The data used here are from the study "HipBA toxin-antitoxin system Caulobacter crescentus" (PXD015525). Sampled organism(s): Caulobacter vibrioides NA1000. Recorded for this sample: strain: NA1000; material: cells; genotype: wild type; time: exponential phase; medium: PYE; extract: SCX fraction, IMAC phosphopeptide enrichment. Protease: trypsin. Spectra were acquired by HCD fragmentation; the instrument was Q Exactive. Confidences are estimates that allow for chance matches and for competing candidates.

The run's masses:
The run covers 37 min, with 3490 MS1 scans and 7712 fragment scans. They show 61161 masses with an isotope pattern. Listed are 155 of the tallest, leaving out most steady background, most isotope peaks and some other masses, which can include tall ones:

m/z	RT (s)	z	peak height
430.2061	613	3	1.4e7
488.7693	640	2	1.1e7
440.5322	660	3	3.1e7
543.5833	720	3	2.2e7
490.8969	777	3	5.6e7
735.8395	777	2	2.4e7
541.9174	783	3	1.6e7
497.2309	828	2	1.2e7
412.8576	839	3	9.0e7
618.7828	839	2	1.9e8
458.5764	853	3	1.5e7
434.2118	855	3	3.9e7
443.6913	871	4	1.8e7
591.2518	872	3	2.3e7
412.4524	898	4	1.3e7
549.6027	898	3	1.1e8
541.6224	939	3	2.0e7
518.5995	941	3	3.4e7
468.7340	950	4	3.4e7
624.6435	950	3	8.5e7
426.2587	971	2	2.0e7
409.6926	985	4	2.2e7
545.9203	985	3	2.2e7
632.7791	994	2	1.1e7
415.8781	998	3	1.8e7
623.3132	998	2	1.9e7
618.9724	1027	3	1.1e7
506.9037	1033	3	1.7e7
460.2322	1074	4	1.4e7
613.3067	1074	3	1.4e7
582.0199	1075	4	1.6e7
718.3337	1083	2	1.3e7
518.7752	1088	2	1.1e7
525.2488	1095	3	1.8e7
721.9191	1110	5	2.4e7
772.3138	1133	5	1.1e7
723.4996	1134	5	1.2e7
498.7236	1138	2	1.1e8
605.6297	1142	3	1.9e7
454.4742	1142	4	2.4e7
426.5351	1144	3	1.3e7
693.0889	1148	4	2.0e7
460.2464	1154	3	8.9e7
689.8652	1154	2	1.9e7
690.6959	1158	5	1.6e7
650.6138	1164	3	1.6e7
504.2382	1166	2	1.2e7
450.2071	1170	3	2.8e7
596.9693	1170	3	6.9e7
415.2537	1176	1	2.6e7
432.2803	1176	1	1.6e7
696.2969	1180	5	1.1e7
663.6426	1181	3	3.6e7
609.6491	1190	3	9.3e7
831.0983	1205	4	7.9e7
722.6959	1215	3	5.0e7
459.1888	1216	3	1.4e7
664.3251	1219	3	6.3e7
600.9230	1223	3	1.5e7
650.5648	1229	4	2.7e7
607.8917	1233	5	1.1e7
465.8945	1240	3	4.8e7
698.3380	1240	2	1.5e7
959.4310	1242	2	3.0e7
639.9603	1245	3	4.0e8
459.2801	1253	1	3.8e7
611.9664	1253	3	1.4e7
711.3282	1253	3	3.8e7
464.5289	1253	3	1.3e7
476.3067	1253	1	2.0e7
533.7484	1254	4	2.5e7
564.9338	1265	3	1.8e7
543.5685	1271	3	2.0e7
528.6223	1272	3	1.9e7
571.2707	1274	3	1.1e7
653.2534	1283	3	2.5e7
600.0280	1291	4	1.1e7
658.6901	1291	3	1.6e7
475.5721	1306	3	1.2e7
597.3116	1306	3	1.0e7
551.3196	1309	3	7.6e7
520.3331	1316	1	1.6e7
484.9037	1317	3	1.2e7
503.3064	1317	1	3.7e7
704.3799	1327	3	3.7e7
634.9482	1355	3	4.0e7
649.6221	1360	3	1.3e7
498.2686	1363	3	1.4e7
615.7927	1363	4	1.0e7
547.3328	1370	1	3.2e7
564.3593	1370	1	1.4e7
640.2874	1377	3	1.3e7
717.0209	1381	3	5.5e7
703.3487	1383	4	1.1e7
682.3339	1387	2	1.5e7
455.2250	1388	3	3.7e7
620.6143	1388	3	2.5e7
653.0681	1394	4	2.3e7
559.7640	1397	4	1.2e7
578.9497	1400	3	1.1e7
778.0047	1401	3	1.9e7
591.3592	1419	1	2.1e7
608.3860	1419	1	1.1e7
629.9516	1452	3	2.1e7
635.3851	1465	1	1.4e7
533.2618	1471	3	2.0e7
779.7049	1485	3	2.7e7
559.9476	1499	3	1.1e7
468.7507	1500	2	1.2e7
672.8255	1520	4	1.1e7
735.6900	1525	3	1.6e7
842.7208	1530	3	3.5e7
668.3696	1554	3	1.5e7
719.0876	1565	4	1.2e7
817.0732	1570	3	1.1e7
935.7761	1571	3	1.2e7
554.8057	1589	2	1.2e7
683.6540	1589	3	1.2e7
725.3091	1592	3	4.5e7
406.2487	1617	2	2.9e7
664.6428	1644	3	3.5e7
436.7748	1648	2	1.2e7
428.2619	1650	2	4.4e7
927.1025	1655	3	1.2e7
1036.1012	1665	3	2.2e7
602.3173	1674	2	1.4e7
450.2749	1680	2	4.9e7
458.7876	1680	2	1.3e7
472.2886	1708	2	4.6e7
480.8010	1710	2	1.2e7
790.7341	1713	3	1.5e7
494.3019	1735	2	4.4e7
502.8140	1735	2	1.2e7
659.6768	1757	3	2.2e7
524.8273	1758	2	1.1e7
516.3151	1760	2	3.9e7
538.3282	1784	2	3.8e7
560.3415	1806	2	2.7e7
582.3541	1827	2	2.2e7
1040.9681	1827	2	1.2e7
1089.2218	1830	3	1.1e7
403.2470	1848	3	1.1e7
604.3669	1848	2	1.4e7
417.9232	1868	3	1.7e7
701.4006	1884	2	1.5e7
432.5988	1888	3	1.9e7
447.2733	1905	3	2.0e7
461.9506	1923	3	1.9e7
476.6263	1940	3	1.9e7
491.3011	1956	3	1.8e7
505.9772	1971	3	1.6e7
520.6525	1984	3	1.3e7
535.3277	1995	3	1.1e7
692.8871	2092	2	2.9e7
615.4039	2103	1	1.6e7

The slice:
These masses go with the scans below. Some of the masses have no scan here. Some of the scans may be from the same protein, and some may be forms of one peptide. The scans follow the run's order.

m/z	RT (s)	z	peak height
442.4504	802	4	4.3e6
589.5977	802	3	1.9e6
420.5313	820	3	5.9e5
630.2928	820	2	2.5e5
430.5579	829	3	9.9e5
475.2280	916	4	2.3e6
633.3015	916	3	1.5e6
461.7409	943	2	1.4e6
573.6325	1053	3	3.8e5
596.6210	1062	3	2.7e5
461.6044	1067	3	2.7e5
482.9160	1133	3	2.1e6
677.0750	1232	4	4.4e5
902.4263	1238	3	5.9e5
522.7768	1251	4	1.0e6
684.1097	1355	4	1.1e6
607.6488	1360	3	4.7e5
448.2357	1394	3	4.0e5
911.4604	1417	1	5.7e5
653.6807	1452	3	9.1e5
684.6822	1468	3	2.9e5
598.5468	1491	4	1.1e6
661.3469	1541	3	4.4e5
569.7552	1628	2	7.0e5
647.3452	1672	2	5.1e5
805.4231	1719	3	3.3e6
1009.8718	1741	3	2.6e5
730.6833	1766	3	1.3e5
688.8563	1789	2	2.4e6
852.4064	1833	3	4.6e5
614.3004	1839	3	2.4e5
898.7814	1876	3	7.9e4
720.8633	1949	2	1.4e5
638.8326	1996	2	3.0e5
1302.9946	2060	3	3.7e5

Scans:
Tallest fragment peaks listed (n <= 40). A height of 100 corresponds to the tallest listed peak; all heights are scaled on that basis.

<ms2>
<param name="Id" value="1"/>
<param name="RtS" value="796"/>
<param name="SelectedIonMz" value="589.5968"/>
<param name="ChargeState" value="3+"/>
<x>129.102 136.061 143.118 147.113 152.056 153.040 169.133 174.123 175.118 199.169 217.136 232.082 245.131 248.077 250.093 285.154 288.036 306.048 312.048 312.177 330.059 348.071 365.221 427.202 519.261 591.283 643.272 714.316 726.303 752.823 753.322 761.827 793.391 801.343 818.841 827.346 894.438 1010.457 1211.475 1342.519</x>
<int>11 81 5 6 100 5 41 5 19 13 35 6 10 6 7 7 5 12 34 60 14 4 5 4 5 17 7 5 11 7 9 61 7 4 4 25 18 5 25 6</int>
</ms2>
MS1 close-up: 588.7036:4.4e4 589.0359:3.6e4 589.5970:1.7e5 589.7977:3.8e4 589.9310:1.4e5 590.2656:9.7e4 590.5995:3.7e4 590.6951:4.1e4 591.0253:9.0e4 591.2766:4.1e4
Fragment assignments: 175.118: y1, 312.177: y2, 427.202: y3, 643.272: y5, 714.316: y6, 801.343: y7, 726.303: y12++, 761.827: y13++, 827.346: y14++, 245.131: b2, 752.823: y13-H2O++, 818.841: y14-NH3++, 217.136: a2, 753.322: y13-H2O++ isotope
Hits:
- LMASERDYSASEDHR [0.99]

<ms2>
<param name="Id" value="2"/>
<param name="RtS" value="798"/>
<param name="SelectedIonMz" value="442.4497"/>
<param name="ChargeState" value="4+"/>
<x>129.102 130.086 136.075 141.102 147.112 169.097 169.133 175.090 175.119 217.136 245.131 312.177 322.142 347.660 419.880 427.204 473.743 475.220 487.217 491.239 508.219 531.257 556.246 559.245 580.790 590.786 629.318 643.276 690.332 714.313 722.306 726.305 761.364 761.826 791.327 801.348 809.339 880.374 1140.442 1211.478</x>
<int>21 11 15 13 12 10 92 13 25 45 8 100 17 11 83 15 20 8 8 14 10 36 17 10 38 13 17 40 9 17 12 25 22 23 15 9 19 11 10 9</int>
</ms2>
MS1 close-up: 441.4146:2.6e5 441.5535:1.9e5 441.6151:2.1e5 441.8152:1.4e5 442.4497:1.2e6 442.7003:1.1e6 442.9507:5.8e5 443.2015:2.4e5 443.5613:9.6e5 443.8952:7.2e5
Same neutral mass as scan 1, at another charge and at about the same time. Shared peaks include that scan's y1, y2, y3, y5, y6, y7, y12++ and y13++.
Fragment assignments: 175.119: y1, 312.177: y2, 427.204: y3, 556.246: y4, 643.276: y5, 322.142: y5++, 714.313: y6, 801.348: y7, 726.305: y12++, 761.826: y13++, 508.219: y13+++, 245.131: b2, 217.136: a2, 136.075: Imm-Y
Hits:
- LMASERDYSASEDHR [0.99]

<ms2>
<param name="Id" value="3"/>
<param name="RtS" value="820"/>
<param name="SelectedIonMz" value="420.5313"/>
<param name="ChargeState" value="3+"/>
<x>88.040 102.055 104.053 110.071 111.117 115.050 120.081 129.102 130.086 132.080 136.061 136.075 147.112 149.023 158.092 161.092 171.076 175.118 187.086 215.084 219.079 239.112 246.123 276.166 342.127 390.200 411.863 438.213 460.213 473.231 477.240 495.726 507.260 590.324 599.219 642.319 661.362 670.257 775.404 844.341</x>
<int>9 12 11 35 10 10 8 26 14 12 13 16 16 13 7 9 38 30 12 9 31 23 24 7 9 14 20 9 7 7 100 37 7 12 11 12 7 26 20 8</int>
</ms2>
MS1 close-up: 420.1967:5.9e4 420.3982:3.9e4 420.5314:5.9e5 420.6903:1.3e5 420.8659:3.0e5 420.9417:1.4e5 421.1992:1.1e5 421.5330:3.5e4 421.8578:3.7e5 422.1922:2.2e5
Fragment assignments: 175.118: y1, 276.166: y2, 477.240: y4, 590.324: y5, 661.362: y6, 775.404: y7, 507.260: y9++, 599.219: b5, 670.257: b6, 158.092: y1-NH3, 460.213: y4-NH3, 88.040: a1, 219.079: a2, 239.112: int TH, 104.053: Imm-M, 110.071: Imm-H
Hits:
- DMTHNAISNTR [0.99]

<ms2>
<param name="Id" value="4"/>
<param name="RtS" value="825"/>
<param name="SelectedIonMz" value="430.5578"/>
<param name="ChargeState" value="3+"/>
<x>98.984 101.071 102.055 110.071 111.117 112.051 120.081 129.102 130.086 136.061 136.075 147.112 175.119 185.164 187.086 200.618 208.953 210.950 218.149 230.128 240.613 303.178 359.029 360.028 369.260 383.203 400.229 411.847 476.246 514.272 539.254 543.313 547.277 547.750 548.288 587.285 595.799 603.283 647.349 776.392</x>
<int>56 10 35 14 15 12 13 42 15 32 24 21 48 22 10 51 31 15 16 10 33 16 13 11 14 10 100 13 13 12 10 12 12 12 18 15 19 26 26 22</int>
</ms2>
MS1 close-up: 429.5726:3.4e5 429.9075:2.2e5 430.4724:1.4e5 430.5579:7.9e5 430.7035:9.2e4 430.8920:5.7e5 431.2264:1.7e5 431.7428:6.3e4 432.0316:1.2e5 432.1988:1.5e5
Fragment assignments: 175.119: y1, 303.178: y2, 400.229: y3, 200.618: y3++, 514.272: y4, 539.254: y8++, 595.799: y9++, 369.260: b3, 647.349: b5, 776.392: b6, 383.203: y3-NH3, 587.285: y9-NH3++, 185.164: a2, 101.071: Imm-Q, 102.055: Imm-E, 136.075: Imm-Y
Hits:
- VLRYDENPQR [0.99]

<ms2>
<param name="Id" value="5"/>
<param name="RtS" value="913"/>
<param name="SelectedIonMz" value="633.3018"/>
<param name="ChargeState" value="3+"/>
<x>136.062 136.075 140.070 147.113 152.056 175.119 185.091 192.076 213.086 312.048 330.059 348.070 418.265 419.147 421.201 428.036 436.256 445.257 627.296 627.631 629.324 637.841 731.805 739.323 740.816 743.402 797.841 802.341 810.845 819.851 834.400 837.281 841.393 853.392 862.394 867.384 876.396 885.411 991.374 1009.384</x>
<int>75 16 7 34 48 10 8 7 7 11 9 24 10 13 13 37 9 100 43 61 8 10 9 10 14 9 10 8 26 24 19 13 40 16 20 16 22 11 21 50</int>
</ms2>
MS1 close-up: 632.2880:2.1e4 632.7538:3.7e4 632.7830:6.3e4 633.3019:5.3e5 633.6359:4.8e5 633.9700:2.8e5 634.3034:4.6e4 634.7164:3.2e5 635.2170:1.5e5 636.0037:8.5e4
Fragment assignments: 147.113: y1, 418.265: y4, 445.257: y8++, 637.841: y11++, 834.400: y14++, 1009.384: b8, 740.816: b12++, 819.851: b14++, 876.396: b15++, 436.256: y8-H2O++, 629.324: y11-NH3++, 213.086: b2-H2O, 991.374: b8-H2O, 731.805: b12-H2O++, 810.845: b14-H2O++, 867.384: b15-H2O++, 627.296: parent-H2O+++, 136.075: Imm-Y, 627.631: parent-H2O+++ isotope
Hits:
- ETYDDNRDSRLDGTIK [0.90]

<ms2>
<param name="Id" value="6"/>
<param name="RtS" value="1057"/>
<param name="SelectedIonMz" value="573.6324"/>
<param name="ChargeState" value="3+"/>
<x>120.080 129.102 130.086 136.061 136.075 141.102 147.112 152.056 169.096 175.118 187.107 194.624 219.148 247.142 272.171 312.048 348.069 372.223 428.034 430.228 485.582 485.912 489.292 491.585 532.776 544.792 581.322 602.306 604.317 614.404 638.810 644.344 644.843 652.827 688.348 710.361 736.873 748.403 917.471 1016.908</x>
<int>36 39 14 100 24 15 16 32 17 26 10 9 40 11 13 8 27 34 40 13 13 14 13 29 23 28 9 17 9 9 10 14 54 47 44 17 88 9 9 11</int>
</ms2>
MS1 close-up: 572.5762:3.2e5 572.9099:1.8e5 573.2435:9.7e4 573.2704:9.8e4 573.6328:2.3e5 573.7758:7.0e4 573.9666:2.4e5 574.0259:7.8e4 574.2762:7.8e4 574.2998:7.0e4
Fragment assignments: 175.118: y1, 544.792: y10++, 602.306: y11++, 652.827: y12++, 688.348: y13++, 736.873: y14++, 491.585: y14+++, 247.142: b2, 219.148: a2, 120.080: Imm-F
Hits:
- FVPATDASSNEGLVRR [0.90]

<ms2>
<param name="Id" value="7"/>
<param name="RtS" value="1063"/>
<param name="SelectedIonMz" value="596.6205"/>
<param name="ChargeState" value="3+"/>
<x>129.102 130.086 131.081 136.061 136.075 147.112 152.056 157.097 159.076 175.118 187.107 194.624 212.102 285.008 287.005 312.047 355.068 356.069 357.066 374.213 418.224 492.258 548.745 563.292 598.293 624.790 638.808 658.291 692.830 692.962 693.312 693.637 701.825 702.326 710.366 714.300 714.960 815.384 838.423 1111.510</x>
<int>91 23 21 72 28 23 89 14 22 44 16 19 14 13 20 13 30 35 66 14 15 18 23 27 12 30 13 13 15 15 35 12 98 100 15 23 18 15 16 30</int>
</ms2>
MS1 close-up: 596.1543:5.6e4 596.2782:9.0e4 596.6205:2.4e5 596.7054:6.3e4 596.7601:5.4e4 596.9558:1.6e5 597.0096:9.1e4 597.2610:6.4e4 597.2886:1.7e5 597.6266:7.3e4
Fragment assignments: 175.118: y1, 492.258: y4, 563.292: y5, 838.423: y7, 1111.510: y10, 624.790: y11++, 701.825: y13++, 815.384: y16++, 159.076: b2, 692.830: y13-H2O++, 693.312: y13-NH3++, 212.102: b3-H2O, 131.081: a2, 136.075: Imm-Y, 702.326: y13++ isotope
Hits:
- ASAGVPGHGSEFQAGPYR [0.90]

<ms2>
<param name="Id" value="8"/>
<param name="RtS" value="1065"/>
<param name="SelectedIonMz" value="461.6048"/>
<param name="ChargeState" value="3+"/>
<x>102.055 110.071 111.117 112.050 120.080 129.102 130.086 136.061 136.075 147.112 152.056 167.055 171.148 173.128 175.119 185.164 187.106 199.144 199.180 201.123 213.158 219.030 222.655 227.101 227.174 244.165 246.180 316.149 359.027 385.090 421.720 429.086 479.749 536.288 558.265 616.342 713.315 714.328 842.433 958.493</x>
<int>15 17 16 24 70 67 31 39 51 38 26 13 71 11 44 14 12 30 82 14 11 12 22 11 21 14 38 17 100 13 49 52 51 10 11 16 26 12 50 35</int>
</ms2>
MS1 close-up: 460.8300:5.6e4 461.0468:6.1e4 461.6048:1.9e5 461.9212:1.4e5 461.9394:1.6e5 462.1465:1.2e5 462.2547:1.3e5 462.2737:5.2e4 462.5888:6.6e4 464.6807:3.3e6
Fragment assignments: 147.112: y1, 246.180: y2, 958.493: y8, 479.749: y8++, 536.288: y9++, 199.144: b2, 129.102: y1-H2O, 130.086: y1-NH3, 171.148: a2, 316.149: int TDV, 713.315: int PENRTD, 102.055: Imm-E
Hits:
- VVIIPENRTDVK [0.90]

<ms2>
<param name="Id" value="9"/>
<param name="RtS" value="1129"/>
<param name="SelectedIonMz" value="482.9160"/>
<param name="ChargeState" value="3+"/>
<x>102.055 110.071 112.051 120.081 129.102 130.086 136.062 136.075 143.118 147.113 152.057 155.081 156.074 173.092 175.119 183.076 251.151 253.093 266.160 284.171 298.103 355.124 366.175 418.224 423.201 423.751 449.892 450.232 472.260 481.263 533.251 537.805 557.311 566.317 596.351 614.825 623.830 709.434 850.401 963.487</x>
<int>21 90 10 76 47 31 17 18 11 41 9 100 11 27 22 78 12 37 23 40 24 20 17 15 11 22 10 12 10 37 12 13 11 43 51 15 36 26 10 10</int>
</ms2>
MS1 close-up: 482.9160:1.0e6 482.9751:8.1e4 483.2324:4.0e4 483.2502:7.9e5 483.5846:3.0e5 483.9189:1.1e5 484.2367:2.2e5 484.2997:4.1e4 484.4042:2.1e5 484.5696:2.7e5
Fragment assignments: 147.113: y1, 284.171: y2, 596.351: y6, 709.434: y7, 423.751: y8++, 481.263: y9++, 537.805: y10++, 566.317: y11++, 623.830: y12++, 129.102: y1-H2O, 130.086: y1-NH3, 266.160: y2-H2O, 472.260: y9-H2O++, 557.311: y11-H2O++, 614.825: y12-H2O++, 183.076: b2-H2O, 298.103: b3-H2O, 355.124: b4-H2O, 102.055: a1, 173.092: a2, 251.151: int HL, 253.093: int DH, 366.175: int LDH, 423.201: int GLDH, 110.071: Imm-H
Hits:
- EADGLDHLGAAIHK [0.99]

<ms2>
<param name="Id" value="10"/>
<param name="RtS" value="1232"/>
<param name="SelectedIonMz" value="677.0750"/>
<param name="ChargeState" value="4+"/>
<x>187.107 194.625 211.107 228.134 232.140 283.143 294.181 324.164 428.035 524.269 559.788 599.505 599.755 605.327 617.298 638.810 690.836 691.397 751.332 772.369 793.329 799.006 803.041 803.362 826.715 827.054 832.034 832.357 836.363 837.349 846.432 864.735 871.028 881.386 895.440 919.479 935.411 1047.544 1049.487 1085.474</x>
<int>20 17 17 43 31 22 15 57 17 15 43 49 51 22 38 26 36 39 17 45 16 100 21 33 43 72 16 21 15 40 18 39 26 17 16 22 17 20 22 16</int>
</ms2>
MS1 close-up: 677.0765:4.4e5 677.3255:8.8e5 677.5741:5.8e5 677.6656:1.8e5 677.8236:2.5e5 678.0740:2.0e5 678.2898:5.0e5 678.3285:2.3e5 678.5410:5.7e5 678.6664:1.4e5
Fragment assignments: 691.397: y5, 919.479: y7, 1047.544: y9, 524.269: y9++, 559.788: y10++, 617.298: y11++, 690.836: y12++, 772.369: y13++, 803.041: y20+++, 826.715: y21+++, 864.735: y22+++, 228.134: b2, 211.107: b2-NH3, 827.054: y21+++ isotope
Hits:
- LNANYDRDTVYFDAGANNPQRYK [0.90]

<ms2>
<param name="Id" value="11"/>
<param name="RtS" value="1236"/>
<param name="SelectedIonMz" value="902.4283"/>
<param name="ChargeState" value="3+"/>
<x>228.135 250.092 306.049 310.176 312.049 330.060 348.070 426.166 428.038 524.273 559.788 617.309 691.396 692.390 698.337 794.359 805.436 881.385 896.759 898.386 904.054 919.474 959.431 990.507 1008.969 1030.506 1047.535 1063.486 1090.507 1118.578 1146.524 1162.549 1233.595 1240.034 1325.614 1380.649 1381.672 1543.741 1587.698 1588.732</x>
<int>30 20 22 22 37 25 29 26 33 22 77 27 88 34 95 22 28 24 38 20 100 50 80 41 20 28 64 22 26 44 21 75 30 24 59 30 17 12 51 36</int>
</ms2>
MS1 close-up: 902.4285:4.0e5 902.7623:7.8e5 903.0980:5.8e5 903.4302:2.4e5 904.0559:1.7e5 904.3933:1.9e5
The same neutral mass as scan 10, at another charge and at about the same time. The peaks in common include that scan's b2, y5, y7, y9, y9++, y10++ and y11++.
Fragment assignments: 310.176: y2, 691.396: y5, 805.436: y6, 919.474: y7, 990.507: y8, 1047.535: y9, 524.273: y9++, 1118.578: y10, 559.788: y10++, 1233.595: y11, 617.309: y11++, 1380.649: y12, 1543.741: y13, 228.135: b2, 1063.486: b9, 1162.549: b10, 1325.614: b11, 1587.698: b13, 794.359: b13++, 1030.506: y9-NH3, 896.759: parent-NH3+++, 426.166: int YFD
Hits:
- LNANYDRDTVYFDAGANNPQRYK [0.99]

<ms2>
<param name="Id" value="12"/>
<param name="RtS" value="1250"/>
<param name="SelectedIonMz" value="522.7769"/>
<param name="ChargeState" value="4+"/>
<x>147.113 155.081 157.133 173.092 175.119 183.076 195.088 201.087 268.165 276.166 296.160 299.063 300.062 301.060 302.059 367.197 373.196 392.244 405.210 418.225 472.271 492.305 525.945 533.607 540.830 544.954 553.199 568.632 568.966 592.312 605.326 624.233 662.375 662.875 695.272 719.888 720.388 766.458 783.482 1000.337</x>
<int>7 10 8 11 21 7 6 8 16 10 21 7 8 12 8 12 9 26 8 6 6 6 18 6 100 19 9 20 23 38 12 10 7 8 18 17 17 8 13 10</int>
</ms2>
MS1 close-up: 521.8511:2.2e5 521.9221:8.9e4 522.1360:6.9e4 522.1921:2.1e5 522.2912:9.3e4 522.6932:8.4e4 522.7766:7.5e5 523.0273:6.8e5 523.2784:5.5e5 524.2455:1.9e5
Fragment assignments: 175.119: y1, 783.482: y6, 392.244: y6++, 492.305: y8++, 540.830: y9++, 662.375: y11++, 719.888: y12++, 525.945: y13+++, 544.954: y14+++, 568.632: y15+++, 592.312: y16+++, 201.087: b2, 766.458: y6-NH3, 183.076: b2-H2O, 296.160: b3-H2O, 367.197: b4-H2O, 173.092: a2, 195.088: int GH, 568.966: y15+++ isotope, 662.875: y11++ isotope, 720.388: y12++ isotope
Hits:
- EAIAAGHDQDPSIPLELRR [0.99]

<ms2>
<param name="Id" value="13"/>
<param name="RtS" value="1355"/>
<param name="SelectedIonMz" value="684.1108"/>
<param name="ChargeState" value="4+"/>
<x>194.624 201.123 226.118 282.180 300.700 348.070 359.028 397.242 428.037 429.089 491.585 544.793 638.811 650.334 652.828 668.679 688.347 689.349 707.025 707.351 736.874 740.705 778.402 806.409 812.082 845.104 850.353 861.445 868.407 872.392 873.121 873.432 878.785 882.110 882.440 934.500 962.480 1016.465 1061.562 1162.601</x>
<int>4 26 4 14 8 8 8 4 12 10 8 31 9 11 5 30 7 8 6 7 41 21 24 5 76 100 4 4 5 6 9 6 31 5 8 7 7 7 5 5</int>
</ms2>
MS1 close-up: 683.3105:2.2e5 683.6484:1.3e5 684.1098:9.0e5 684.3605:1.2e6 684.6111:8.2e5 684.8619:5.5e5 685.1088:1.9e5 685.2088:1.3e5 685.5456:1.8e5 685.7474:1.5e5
Against scan 6, the neutral mass is about 1014.54 Da heavier. Recurring here: that scan's y10++, y12++, y13++, y14++ and y14+++.
Fragment assignments: 300.700: y5++, 544.793: y10++, 652.828: y12++, 688.347: y13++, 736.874: y14++, 491.585: y14+++, 668.679: y18+++, 707.025: y19+++, 740.705: y20+++, 778.402: y21+++, 812.082: y22+++, 845.104: y23+++, 878.785: y24+++, 201.123: b2, 1162.601: b10, 282.180: b3-H2O
Hits:
- VTVTLTDERFVPATDASSNEGLVRR [0.99]

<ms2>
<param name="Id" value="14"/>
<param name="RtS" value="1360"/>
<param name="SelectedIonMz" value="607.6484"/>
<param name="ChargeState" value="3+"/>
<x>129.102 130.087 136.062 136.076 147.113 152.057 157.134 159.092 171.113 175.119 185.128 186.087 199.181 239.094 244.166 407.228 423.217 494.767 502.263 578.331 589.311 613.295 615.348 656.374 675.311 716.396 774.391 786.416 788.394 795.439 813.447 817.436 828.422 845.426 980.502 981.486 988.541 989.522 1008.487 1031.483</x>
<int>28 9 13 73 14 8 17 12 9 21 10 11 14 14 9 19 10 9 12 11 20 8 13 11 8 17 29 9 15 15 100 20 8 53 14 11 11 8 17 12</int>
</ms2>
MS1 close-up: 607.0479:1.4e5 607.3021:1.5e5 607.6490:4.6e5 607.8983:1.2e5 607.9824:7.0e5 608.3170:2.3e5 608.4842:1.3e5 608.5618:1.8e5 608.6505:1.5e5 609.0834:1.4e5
Fragment assignments: 175.119: y1, 502.263: y4, 615.348: y5, 716.396: y6, 813.447: y7, 407.228: y7++, 589.311: b5, 774.391: b7, 845.426: b8, 423.217: b8++, 1008.487: b9, 795.439: y7-H2O, 817.436: a8, 980.502: a9, 171.113: int GI, 186.087: int GQ, 136.076: Imm-Y
Hits:
- RFDGIGQAYPTLTPER [0.99]

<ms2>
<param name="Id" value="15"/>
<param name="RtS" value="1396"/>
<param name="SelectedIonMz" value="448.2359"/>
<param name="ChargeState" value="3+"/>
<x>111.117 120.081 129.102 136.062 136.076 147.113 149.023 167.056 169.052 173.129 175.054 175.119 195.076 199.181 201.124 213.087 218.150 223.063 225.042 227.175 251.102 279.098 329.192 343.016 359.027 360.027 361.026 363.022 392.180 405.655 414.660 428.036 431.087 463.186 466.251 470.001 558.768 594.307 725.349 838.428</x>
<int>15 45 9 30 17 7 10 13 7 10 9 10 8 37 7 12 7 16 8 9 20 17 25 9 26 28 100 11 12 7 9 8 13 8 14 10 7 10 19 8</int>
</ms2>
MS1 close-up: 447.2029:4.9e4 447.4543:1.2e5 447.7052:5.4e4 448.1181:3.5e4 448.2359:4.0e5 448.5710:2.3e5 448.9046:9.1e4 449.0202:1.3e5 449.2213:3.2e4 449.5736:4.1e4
Fragment assignments: 175.119: y1, 329.192: y3, 466.251: y4, 594.307: y5, 725.349: y6, 838.428: y7, 558.768: y9++, 227.175: b2, 199.181: a2, 392.180: int LDY, 136.076: Imm-Y
Hits:
- LLDYLMQHPGR [0.99]

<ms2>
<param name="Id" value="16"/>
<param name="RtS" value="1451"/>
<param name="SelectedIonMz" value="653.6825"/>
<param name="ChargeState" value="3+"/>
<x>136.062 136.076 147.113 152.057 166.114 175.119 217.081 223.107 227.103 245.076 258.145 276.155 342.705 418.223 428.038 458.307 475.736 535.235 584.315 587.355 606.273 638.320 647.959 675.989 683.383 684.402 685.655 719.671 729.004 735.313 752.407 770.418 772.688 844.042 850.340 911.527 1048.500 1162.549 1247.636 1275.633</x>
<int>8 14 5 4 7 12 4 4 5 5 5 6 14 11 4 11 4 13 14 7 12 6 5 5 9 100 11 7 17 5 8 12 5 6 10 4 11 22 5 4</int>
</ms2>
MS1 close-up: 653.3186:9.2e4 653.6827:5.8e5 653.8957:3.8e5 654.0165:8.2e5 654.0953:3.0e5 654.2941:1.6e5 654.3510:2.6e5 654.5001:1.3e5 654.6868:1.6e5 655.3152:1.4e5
Fragment assignments: 175.119: y1, 458.307: y4, 587.355: y5, 684.402: y6, 342.705: y6++, 911.527: y8, 584.315: b6, 683.383: b7, 770.418: b8, 1048.500: b10, 1162.549: b11, 1275.633: b12, 638.320: b12++, 752.407: b8-H2O, 1247.636: a12, 227.103: int PE, 136.076: Imm-Y
Hits:
- VRGVGDVSYDNIPEIAVR [0.99]

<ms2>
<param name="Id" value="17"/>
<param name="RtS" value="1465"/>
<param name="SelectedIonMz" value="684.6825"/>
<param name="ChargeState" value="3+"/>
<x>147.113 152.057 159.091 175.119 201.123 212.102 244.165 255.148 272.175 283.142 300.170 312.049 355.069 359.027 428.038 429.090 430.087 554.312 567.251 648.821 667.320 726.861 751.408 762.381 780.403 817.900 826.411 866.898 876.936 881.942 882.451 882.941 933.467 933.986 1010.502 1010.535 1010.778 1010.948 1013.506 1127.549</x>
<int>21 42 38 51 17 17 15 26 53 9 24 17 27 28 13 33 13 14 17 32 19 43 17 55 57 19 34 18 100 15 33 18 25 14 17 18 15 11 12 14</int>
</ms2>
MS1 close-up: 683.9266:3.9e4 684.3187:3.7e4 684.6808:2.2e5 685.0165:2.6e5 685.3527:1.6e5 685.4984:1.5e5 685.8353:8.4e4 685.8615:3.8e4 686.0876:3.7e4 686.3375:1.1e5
Fragment assignments: 175.119: y1, 567.251: y4, 648.821: y10++, 726.861: y12++, 762.381: y13++, 826.411: y14++, 876.936: y15++, 933.467: y16++, 300.170: b2, 881.942: b15++, 817.900: y14-NH3++, 272.175: a2, 159.091: Imm-W
Hits:
- WLTQAGVPVVRYDYNDR [0.99]

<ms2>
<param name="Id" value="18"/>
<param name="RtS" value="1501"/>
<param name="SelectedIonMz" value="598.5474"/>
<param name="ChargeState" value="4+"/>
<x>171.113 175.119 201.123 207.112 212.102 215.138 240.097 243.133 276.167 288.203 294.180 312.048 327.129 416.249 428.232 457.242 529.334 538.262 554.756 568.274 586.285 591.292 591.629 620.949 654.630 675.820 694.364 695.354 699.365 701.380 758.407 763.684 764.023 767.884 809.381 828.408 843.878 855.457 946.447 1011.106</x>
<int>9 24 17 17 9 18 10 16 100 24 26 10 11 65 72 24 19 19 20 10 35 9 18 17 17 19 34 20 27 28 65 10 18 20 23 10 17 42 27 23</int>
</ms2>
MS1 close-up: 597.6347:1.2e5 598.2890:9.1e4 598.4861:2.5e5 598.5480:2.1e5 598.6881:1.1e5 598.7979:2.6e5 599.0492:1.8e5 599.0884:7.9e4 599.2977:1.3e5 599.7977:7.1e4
Fragment assignments: 416.249: y4, 529.334: y5, 701.380: y7, 758.407: y8, 855.457: y9, 428.232: y9++, 554.756: b9++, 675.820: b11++, 212.102: int PGG, 327.129: int PGGD
Hits:
- MREDGKIDYIEWPGGDLPATK [0.90]

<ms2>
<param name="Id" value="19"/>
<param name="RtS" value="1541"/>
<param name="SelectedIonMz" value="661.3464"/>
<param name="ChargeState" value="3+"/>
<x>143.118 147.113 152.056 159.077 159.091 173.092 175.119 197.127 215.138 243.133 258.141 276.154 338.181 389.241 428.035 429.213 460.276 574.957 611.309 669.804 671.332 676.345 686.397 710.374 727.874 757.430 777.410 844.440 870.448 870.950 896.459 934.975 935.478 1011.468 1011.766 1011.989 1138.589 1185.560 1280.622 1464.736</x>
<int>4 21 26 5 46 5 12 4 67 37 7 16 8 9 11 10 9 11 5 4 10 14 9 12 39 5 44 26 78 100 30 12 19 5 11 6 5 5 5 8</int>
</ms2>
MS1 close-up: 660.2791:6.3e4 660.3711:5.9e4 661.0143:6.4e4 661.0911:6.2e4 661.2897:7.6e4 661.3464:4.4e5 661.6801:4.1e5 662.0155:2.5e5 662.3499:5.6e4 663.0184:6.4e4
Fragment assignments: 147.113: y1, 276.154: y2, 389.241: y3, 460.276: y4, 676.345: y6, 844.440: y8, 1185.560: y11, 671.332: y12++, 727.874: y13++, 777.410: y14++, 870.448: y15++, 934.975: y16++, 243.133: b2, 429.213: b3, 1138.589: b9, 258.141: y2-H2O, 215.138: a2, 159.077: int AS, 159.091: Imm-W, 870.950: y15++ isotope, 935.478: y16++ isotope
Hits:
- LEWVLRPEDPASEAIEK [0.99]

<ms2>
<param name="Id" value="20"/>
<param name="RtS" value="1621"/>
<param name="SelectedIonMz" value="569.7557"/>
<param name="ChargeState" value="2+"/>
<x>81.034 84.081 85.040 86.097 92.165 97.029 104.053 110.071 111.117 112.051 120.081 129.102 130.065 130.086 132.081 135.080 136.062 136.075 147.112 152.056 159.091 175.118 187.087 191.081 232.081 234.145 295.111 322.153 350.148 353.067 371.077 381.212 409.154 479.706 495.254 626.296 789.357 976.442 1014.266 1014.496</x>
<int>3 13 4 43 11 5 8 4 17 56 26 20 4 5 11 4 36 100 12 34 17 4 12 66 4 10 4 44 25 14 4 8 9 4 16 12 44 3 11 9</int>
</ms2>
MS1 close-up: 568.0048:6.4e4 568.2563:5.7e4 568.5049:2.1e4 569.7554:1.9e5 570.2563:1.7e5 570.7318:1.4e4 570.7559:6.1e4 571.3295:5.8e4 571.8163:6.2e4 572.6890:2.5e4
Fragment assignments: 147.112: y1, 234.145: y2, 381.212: y3, 495.254: y4, 626.296: y5, 789.357: y6, 350.148: b2, 129.102: y1-H2O, 130.086: y1-NH3, 479.706: y7-NH3++, 322.153: a2, 295.111: int YM, 409.154: int YMN, 84.081: Imm-K-NH3, 104.053: Imm-M, 120.081: Imm-F, 136.075: Imm-Y, 159.091: Imm-W
Hits:
- YWYMNFSK [0.99]

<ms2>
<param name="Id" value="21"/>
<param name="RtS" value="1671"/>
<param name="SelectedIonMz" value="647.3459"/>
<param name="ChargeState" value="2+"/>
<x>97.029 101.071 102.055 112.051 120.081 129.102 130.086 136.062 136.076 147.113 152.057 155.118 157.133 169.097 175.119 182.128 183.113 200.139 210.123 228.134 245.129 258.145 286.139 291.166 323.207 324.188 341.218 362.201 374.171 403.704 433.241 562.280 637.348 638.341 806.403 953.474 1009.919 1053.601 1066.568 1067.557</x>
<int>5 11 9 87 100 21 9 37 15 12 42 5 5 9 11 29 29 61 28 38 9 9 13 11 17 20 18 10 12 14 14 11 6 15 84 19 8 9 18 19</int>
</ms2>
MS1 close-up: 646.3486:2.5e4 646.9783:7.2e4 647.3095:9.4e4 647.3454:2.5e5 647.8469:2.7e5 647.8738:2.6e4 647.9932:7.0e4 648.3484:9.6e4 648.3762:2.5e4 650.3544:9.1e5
Fragment assignments: 147.113: y1, 291.166: y3, 362.201: y4, 433.241: y5, 562.280: y6, 806.403: y8, 403.704: y8++, 953.474: y9, 1066.568: y10, 228.134: b2, 341.218: b3, 129.102: y1-H2O, 130.086: y1-NH3, 210.123: b2-H2O, 323.207: b3-H2O, 324.188: b3-NH3, 101.071: a1, 200.139: a2, 638.341: parent-H2O++, 245.129: int FP, 374.171: int PFE, 102.055: Imm-E, 120.081: Imm-F
Hits:
- QVLFPFEAASGK [0.99]

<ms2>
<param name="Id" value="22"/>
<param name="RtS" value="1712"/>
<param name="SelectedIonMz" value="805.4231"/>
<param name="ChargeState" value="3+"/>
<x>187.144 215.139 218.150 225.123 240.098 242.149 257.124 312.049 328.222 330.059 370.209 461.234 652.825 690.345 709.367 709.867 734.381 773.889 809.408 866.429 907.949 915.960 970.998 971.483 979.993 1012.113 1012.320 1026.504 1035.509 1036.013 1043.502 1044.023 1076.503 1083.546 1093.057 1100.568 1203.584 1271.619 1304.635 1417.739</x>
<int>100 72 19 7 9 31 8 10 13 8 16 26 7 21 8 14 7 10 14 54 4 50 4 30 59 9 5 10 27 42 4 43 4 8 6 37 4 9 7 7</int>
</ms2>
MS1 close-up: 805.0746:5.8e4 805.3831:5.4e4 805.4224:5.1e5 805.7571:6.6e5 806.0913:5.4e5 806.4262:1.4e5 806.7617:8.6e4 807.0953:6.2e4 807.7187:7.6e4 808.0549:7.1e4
Fragment assignments: 218.150: y2, 461.234: y4, 1203.584: y11, 1304.635: y12, 652.825: y12++, 1417.739: y13, 709.367: y13++, 773.889: y14++, 809.408: y15++, 866.429: y16++, 915.960: y17++, 979.993: y18++, 1044.023: y19++, 1100.568: y20++, 215.139: b2, 328.222: b3, 971.483: y18-NH3++, 1035.509: y19-NH3++, 187.144: a2, 242.149: int IQ, 257.124: int QQ, 370.209: int IQQ, 1036.013: y19-NH3++ isotope
Hits:
- TIIQQVNAELTGERTALDNEAK [0.99]

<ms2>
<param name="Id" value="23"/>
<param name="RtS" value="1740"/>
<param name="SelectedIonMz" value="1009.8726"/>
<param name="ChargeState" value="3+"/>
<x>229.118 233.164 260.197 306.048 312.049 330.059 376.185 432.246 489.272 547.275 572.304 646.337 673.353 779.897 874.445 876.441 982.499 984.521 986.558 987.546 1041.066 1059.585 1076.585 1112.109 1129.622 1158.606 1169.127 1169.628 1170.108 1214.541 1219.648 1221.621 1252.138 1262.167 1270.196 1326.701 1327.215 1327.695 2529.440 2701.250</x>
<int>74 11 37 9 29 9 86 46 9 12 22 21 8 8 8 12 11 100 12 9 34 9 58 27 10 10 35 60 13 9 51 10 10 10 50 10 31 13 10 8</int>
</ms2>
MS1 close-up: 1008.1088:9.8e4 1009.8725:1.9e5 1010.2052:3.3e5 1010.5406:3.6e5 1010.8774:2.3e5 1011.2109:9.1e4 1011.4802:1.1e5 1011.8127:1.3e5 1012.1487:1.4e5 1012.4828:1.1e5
Fragment assignments: 260.197: y2, 432.246: y4, 547.275: y5, 646.337: y6, 986.558: y9, 1158.606: y11, 984.521: y18++, 1041.066: y19++, 1076.585: y20++, 1112.109: y21++, 1169.127: y22++, 1219.648: y23++, 1270.196: y24++, 1326.701: y25++, 229.118: b2, 376.185: b3, 489.272: b4, 876.441: b8, 1327.215: b25++, 572.304: b5-H2O, 673.353: b6-H2O, 1169.628: y22++ isotope
Hits:
- VEFLTTNAALPLTVRQDGDQVIVDGDLK [0.99]

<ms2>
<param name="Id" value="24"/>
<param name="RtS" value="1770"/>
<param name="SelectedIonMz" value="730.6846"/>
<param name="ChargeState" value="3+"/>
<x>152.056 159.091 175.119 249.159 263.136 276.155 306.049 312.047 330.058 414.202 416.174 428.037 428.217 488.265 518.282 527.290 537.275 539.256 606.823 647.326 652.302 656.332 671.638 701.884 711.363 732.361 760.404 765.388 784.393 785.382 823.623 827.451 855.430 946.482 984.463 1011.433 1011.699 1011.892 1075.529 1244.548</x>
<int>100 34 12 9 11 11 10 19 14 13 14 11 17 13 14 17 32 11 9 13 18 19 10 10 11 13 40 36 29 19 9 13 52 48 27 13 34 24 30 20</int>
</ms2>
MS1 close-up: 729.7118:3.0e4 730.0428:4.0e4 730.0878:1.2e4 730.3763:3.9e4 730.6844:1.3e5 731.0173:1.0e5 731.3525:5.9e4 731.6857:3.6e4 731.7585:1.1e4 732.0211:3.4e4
Fragment assignments: 276.155: y2, 518.282: y4, 647.326: y5, 760.404: y6, 946.482: y7, 1075.529: y8, 414.202: b4, 527.290: b5, 656.332: b6, 784.393: b7, 855.430: b8, 428.217: b8++, 984.463: b9, 1244.548: b11, 159.091: Imm-W
Hits:
- ARADLEQAEMEWLELEEK [0.99]

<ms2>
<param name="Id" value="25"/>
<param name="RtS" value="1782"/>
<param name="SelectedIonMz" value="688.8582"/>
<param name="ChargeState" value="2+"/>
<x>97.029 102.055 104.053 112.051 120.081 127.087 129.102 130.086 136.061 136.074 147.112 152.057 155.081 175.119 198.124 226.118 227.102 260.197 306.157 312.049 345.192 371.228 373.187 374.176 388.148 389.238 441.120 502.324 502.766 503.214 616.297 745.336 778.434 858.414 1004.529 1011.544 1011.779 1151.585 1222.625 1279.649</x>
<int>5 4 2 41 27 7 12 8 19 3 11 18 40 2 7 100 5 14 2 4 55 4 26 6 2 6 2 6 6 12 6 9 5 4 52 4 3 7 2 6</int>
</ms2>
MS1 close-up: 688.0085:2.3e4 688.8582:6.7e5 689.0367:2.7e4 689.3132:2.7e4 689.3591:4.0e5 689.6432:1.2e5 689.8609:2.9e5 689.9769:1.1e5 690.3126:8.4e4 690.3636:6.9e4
Fragment assignments: 147.112: y1, 260.197: y2, 389.238: y3, 502.324: y4, 778.434: y6, 1004.529: y8, 502.766: y8++, 1222.625: y10, 1279.649: y11, 155.081: b2, 226.118: b3, 373.187: b4, 129.102: y1-H2O, 130.086: y1-NH3, 371.228: y3-H2O, 127.087: a2, 198.124: a3, 345.192: a4, 227.102: int PE, 503.214: int PEFE, 616.297: int PEFEI, 745.336: int PEFEIE, 102.055: Imm-E, 120.081: Imm-F
Hits:
- PGAFPEFEIELK [0.90]

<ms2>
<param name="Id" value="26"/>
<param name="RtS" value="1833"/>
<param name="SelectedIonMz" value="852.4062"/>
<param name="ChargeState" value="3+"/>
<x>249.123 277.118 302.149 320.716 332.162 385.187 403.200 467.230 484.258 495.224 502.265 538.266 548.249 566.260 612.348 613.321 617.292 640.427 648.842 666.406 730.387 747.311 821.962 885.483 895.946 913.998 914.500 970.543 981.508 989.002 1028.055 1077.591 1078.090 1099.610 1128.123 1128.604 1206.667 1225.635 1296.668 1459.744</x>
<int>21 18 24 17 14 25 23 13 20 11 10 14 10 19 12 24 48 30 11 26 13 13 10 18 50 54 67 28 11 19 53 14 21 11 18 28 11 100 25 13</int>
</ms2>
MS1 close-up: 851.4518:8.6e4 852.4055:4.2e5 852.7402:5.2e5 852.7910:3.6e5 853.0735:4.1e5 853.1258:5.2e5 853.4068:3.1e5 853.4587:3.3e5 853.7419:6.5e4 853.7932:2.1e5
Fragment assignments: 666.406: y6, 981.508: y9, 1225.635: y11, 613.321: y11++, 1296.668: y12, 648.842: y12++, 1459.744: y13, 895.946: y16++, 989.002: y17++, 277.118: b2, 747.311: b7-H2O, 249.123: a2, 332.162: int PSF, 495.224: int PSFY, 566.260: int PSFYA
Hits:
- FESGTGWPSFYAPFAEDHVVGVR [0.90]

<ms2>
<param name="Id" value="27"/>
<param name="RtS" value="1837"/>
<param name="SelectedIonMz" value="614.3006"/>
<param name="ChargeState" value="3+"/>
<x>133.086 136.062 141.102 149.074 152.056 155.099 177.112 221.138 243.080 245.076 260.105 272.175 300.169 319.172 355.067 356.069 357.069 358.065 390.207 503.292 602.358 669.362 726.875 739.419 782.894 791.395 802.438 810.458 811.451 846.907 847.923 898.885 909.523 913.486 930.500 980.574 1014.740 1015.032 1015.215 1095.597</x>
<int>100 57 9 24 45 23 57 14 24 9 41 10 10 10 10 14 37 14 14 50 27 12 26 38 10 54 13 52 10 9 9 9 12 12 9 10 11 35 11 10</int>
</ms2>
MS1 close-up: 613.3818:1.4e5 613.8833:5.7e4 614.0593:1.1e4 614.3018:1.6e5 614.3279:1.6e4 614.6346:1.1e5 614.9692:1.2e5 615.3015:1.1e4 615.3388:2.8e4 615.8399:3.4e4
Fragment assignments: 319.172: y3, 390.207: y4, 503.292: y5, 602.358: y6, 739.419: y7, 810.458: y8, 909.523: y9, 980.574: y10, 1095.597: y11, 669.362: y13++, 726.875: y14++, 791.395: y15++, 260.105: b2, 846.907: y16-NH3++, 243.080: b2-NH3, 245.076: int ED
Hits:
- MQEDLEDAVAHVLASGR [0.99]

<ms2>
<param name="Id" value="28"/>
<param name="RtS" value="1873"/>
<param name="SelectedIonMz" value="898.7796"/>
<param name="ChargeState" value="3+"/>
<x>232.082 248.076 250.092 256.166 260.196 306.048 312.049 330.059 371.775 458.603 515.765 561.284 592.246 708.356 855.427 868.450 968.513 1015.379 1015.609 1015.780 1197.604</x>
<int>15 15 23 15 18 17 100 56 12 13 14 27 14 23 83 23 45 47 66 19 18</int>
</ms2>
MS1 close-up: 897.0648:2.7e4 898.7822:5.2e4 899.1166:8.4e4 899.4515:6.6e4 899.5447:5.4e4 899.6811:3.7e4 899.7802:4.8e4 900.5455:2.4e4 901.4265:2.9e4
Fragment assignments: 260.196: y2, 561.284: y5, 708.356: y6, 855.427: y7, 968.513: y8, 1197.604: y10, 256.166: b3, 868.450: b9
Hits:
- AALAGLDQQSGQELDTQIFFGEDLK [0.90]

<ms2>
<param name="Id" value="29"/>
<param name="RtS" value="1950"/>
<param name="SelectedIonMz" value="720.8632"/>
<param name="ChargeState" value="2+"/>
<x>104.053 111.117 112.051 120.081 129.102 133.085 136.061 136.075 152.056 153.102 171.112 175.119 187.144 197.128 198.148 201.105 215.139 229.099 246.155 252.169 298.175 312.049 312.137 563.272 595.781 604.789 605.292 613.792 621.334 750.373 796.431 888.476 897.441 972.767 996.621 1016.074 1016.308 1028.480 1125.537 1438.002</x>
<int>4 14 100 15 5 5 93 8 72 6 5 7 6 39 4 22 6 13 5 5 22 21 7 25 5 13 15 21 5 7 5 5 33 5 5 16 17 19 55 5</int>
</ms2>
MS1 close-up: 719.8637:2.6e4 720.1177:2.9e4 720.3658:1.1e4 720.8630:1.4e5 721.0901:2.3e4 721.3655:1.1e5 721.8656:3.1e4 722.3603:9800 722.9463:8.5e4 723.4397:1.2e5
Fragment assignments: 175.119: y1, 246.155: y2, 621.334: y5, 750.373: y6, 897.441: y7, 1028.480: y8, 1125.537: y9, 563.272: y9++, 613.792: y10++, 215.139: b2, 604.789: y10-H2O++, 605.292: y10-NH3++, 197.128: b2-H2O, 298.175: b3-H2O, 187.144: a2, 201.105: int PM-CO, 229.099: int PM, 104.053: Imm-M, 120.081: Imm-F
Hits:
- LTTPMFEDLFAR [0.99]

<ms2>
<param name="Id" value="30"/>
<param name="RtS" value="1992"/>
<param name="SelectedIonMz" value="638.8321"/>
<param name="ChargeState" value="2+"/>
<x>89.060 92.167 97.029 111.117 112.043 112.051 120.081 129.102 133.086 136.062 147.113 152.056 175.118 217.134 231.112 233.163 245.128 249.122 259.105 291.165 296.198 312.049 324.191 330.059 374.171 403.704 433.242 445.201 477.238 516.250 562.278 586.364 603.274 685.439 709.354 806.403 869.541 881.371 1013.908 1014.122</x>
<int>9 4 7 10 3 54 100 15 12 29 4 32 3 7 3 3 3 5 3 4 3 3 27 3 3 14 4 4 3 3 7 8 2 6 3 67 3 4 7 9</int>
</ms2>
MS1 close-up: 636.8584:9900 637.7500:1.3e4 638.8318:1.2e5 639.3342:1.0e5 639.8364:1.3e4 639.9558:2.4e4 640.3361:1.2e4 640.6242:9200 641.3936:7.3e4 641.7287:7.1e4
Compared with scan 21, this peptide measures about 17.03 Da lighter. The peaks in common include that scan's y1, y3, y5, y6, y8 and y8++. Shifted by that mass: that scan's b3 to 324.191.
Fragment assignments: 147.113: y1, 291.165: y3, 433.242: y5, 562.278: y6, 709.354: y7, 806.403: y8, 403.704: y8++, 477.238: y9++, 324.191: b3, 129.102: y1-H2O, 296.198: a3, 217.134: int FP-CO, 245.128: int FP, 374.171: int PFE, 603.274: int PFEAAS, 120.081: Imm-F
Hits:
- [Gln->pyro-Glu]-QVLFPFEAASGK [0.99]

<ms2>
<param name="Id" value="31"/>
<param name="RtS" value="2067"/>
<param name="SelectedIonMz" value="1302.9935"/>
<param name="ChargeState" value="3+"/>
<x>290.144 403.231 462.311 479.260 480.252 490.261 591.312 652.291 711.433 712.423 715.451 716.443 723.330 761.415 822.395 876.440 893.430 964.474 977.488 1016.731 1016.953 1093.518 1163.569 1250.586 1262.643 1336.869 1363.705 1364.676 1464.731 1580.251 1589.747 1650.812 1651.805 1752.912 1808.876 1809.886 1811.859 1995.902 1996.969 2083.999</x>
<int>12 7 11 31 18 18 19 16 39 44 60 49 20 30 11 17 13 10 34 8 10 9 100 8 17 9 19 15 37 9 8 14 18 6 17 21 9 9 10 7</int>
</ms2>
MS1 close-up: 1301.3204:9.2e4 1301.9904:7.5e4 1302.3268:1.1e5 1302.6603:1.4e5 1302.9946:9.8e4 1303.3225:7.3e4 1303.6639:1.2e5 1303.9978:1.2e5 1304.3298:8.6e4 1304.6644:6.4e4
Fragment assignments: 290.144: y2, 761.415: y6, 1809.886: y16, 1650.812: y29++, 1163.569: b11, 1262.643: b24++, 1808.876: b33++, 1364.676: y11-H2O, 1464.731: y26-NH3++
Hits:
- KGEAYGLELDSEFVVTPNFVVTAGYSYAHTEIKDR via the M+1 peak [0.35]

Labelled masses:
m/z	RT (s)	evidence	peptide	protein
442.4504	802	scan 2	LMASERDYSASEDHR	TonB-dependent outer membrane receptor (A0A0H3C8G9)
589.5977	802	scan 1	LMASERDYSASEDHR	TonB-dependent outer membrane receptor (A0A0H3C8G9)
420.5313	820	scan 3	DMTHNAISNTR	TonB-dependent outer membrane receptor (A0A0H3C8G9)
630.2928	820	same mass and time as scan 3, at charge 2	DMTHNAISNTR	TonB-dependent outer membrane receptor (A0A0H3C8G9)
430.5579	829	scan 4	VLRYDENPQR	TonB-dependent outer membrane receptor (A0A0H3C8G9)
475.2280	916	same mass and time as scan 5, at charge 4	ETYDDNRDSRLDGTIK	TonB-dependent outer membrane receptor (A0A0H3C8G9)
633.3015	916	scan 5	ETYDDNRDSRLDGTIK	TonB-dependent outer membrane receptor (A0A0H3C8G9)
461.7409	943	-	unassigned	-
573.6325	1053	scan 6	FVPATDASSNEGLVRR	pgl
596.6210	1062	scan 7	ASAGVPGHGSEFQAGPYR	Type-5 uracil-DNA glycosylase (A0A0H3C7W0)
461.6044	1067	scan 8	VVIIPENRTDVK	Putative auto-transporter adhesin head GIN domain-containing protein (A0A0H3C707)
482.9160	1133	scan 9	EADGLDHLGAAIHK	Short chain dehydrogenase (A0A0H3C836)
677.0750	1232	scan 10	LNANYDRDTVYFDAGANNPQRYK	TonB-dependent receptor (A0A0H3C9P0)
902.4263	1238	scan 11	LNANYDRDTVYFDAGANNPQRYK	TonB-dependent receptor (A0A0H3C9P0)
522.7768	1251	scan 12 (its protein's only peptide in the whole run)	EAIAAGHDQDPSIPLELRR	DUF924 domain-containing protein (A0A0H3CA39) (rests on one peptide)
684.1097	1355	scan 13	VTVTLTDERFVPATDASSNEGLVRR	pgl
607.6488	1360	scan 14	RFDGIGQAYPTLTPER	Acylamino-acid-releasing enzyme (A0A0H3CEH6)
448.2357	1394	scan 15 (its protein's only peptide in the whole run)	LLDYLMQHPGR	phoB (rests on one peptide)
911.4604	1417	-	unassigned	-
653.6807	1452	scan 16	VRGVGDVSYDNIPEIAVR	Putative auto-transporter adhesin head GIN domain-containing protein (A0A0H3C707)
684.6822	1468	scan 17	WLTQAGVPVVRYDYNDR	Acylamino-acid-releasing enzyme (A0A0H3CEH6)
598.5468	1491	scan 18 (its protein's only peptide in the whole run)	MREDGKIDYIEWPGGDLPATK	mmcA (rests on one peptide)
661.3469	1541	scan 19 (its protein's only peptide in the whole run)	LEWVLRPEDPASEAIEK	mscL (rests on one peptide)
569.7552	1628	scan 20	YWYMNFSK	TonB-dependent outer membrane receptor (A0A0H3C8G9)
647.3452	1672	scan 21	QVLFPFEAASGK	TonB-dependent outer membrane receptor (A0A0H3C8G9)
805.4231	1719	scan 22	TIIQQVNAELTGERTALDNEAK	OmpH-like outer membrane protein (A0A0H3C992)
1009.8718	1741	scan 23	VEFLTTNAALPLTVRQDGDQVIVDGDLK	Putative auto-transporter adhesin head GIN domain-containing protein (A0A0H3C707)
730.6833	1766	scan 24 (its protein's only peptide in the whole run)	ARADLEQAEMEWLELEEK	uup (rests on one peptide)
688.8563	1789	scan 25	PGAFPEFEIELK	-
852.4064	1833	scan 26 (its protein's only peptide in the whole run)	FESGTGWPSFYAPFAEDHVVGVR	msrB (rests on one peptide)
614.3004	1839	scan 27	MQEDLEDAVAHVLASGR	Acylamino-acid-releasing enzyme (A0A0H3CEH6)
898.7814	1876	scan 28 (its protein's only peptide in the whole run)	AALAGLDQQSGQELDTQIFFGEDLK	Beta-glucosidase (A0A0H3C8A9) (rests on one peptide)
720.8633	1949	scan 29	LTTPMFEDLFAR	Type-5 uracil-DNA glycosylase (A0A0H3C7W0)
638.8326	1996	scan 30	[Gln->pyro-Glu]-QVLFPFEAASGK	TonB-dependent outer membrane receptor (A0A0H3C8G9)
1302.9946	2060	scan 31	KGEAYGLELDSEFVVTPNFVVTAGYSYAHTEIKDR via the M+1 peak (only a guess)	TonB-dependent receptor (A0A0H3C9P0), if the peptide is right

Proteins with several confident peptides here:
- Scans 1, 2, 3, 4, 5, 20, 21 and 30: 6 peptides of TonB-dependent outer membrane receptor (CCNA_01034, A0A0H3C8G9). These scans cover residues 57-68, 325-339, 422-431, 570-580, 663-678 and 1085-1092 of its 1094 residues.
- Scans 6 and 13: 2 peptides of 6-phosphogluconolactonase (pgl, Q9A6N1). These scans cover residues 66-90 of its 232 residues.
- Scans 7 and 29: 2 peptides of Type-5 uracil-DNA glycosylase (CCNA_01618, A0A0H3C7W0). These scans cover residues 171-188 and 205-216 of its 225 residues.
- Scans 8, 16 and 23: 3 peptides of Putative auto-transporter adhesin head GIN domain-containing protein (CCNA_01303, A0A0H3C707). These scans cover residues 35-74 and 92-109 of its 279 residues.
- Scans 14, 17 and 27: 3 peptides of Acylamino-acid-releasing enzyme (CCNA_03839, A0A0H3CEH6). These scans cover residues 214-230, 391-406 and 495-511 of its 667 residues.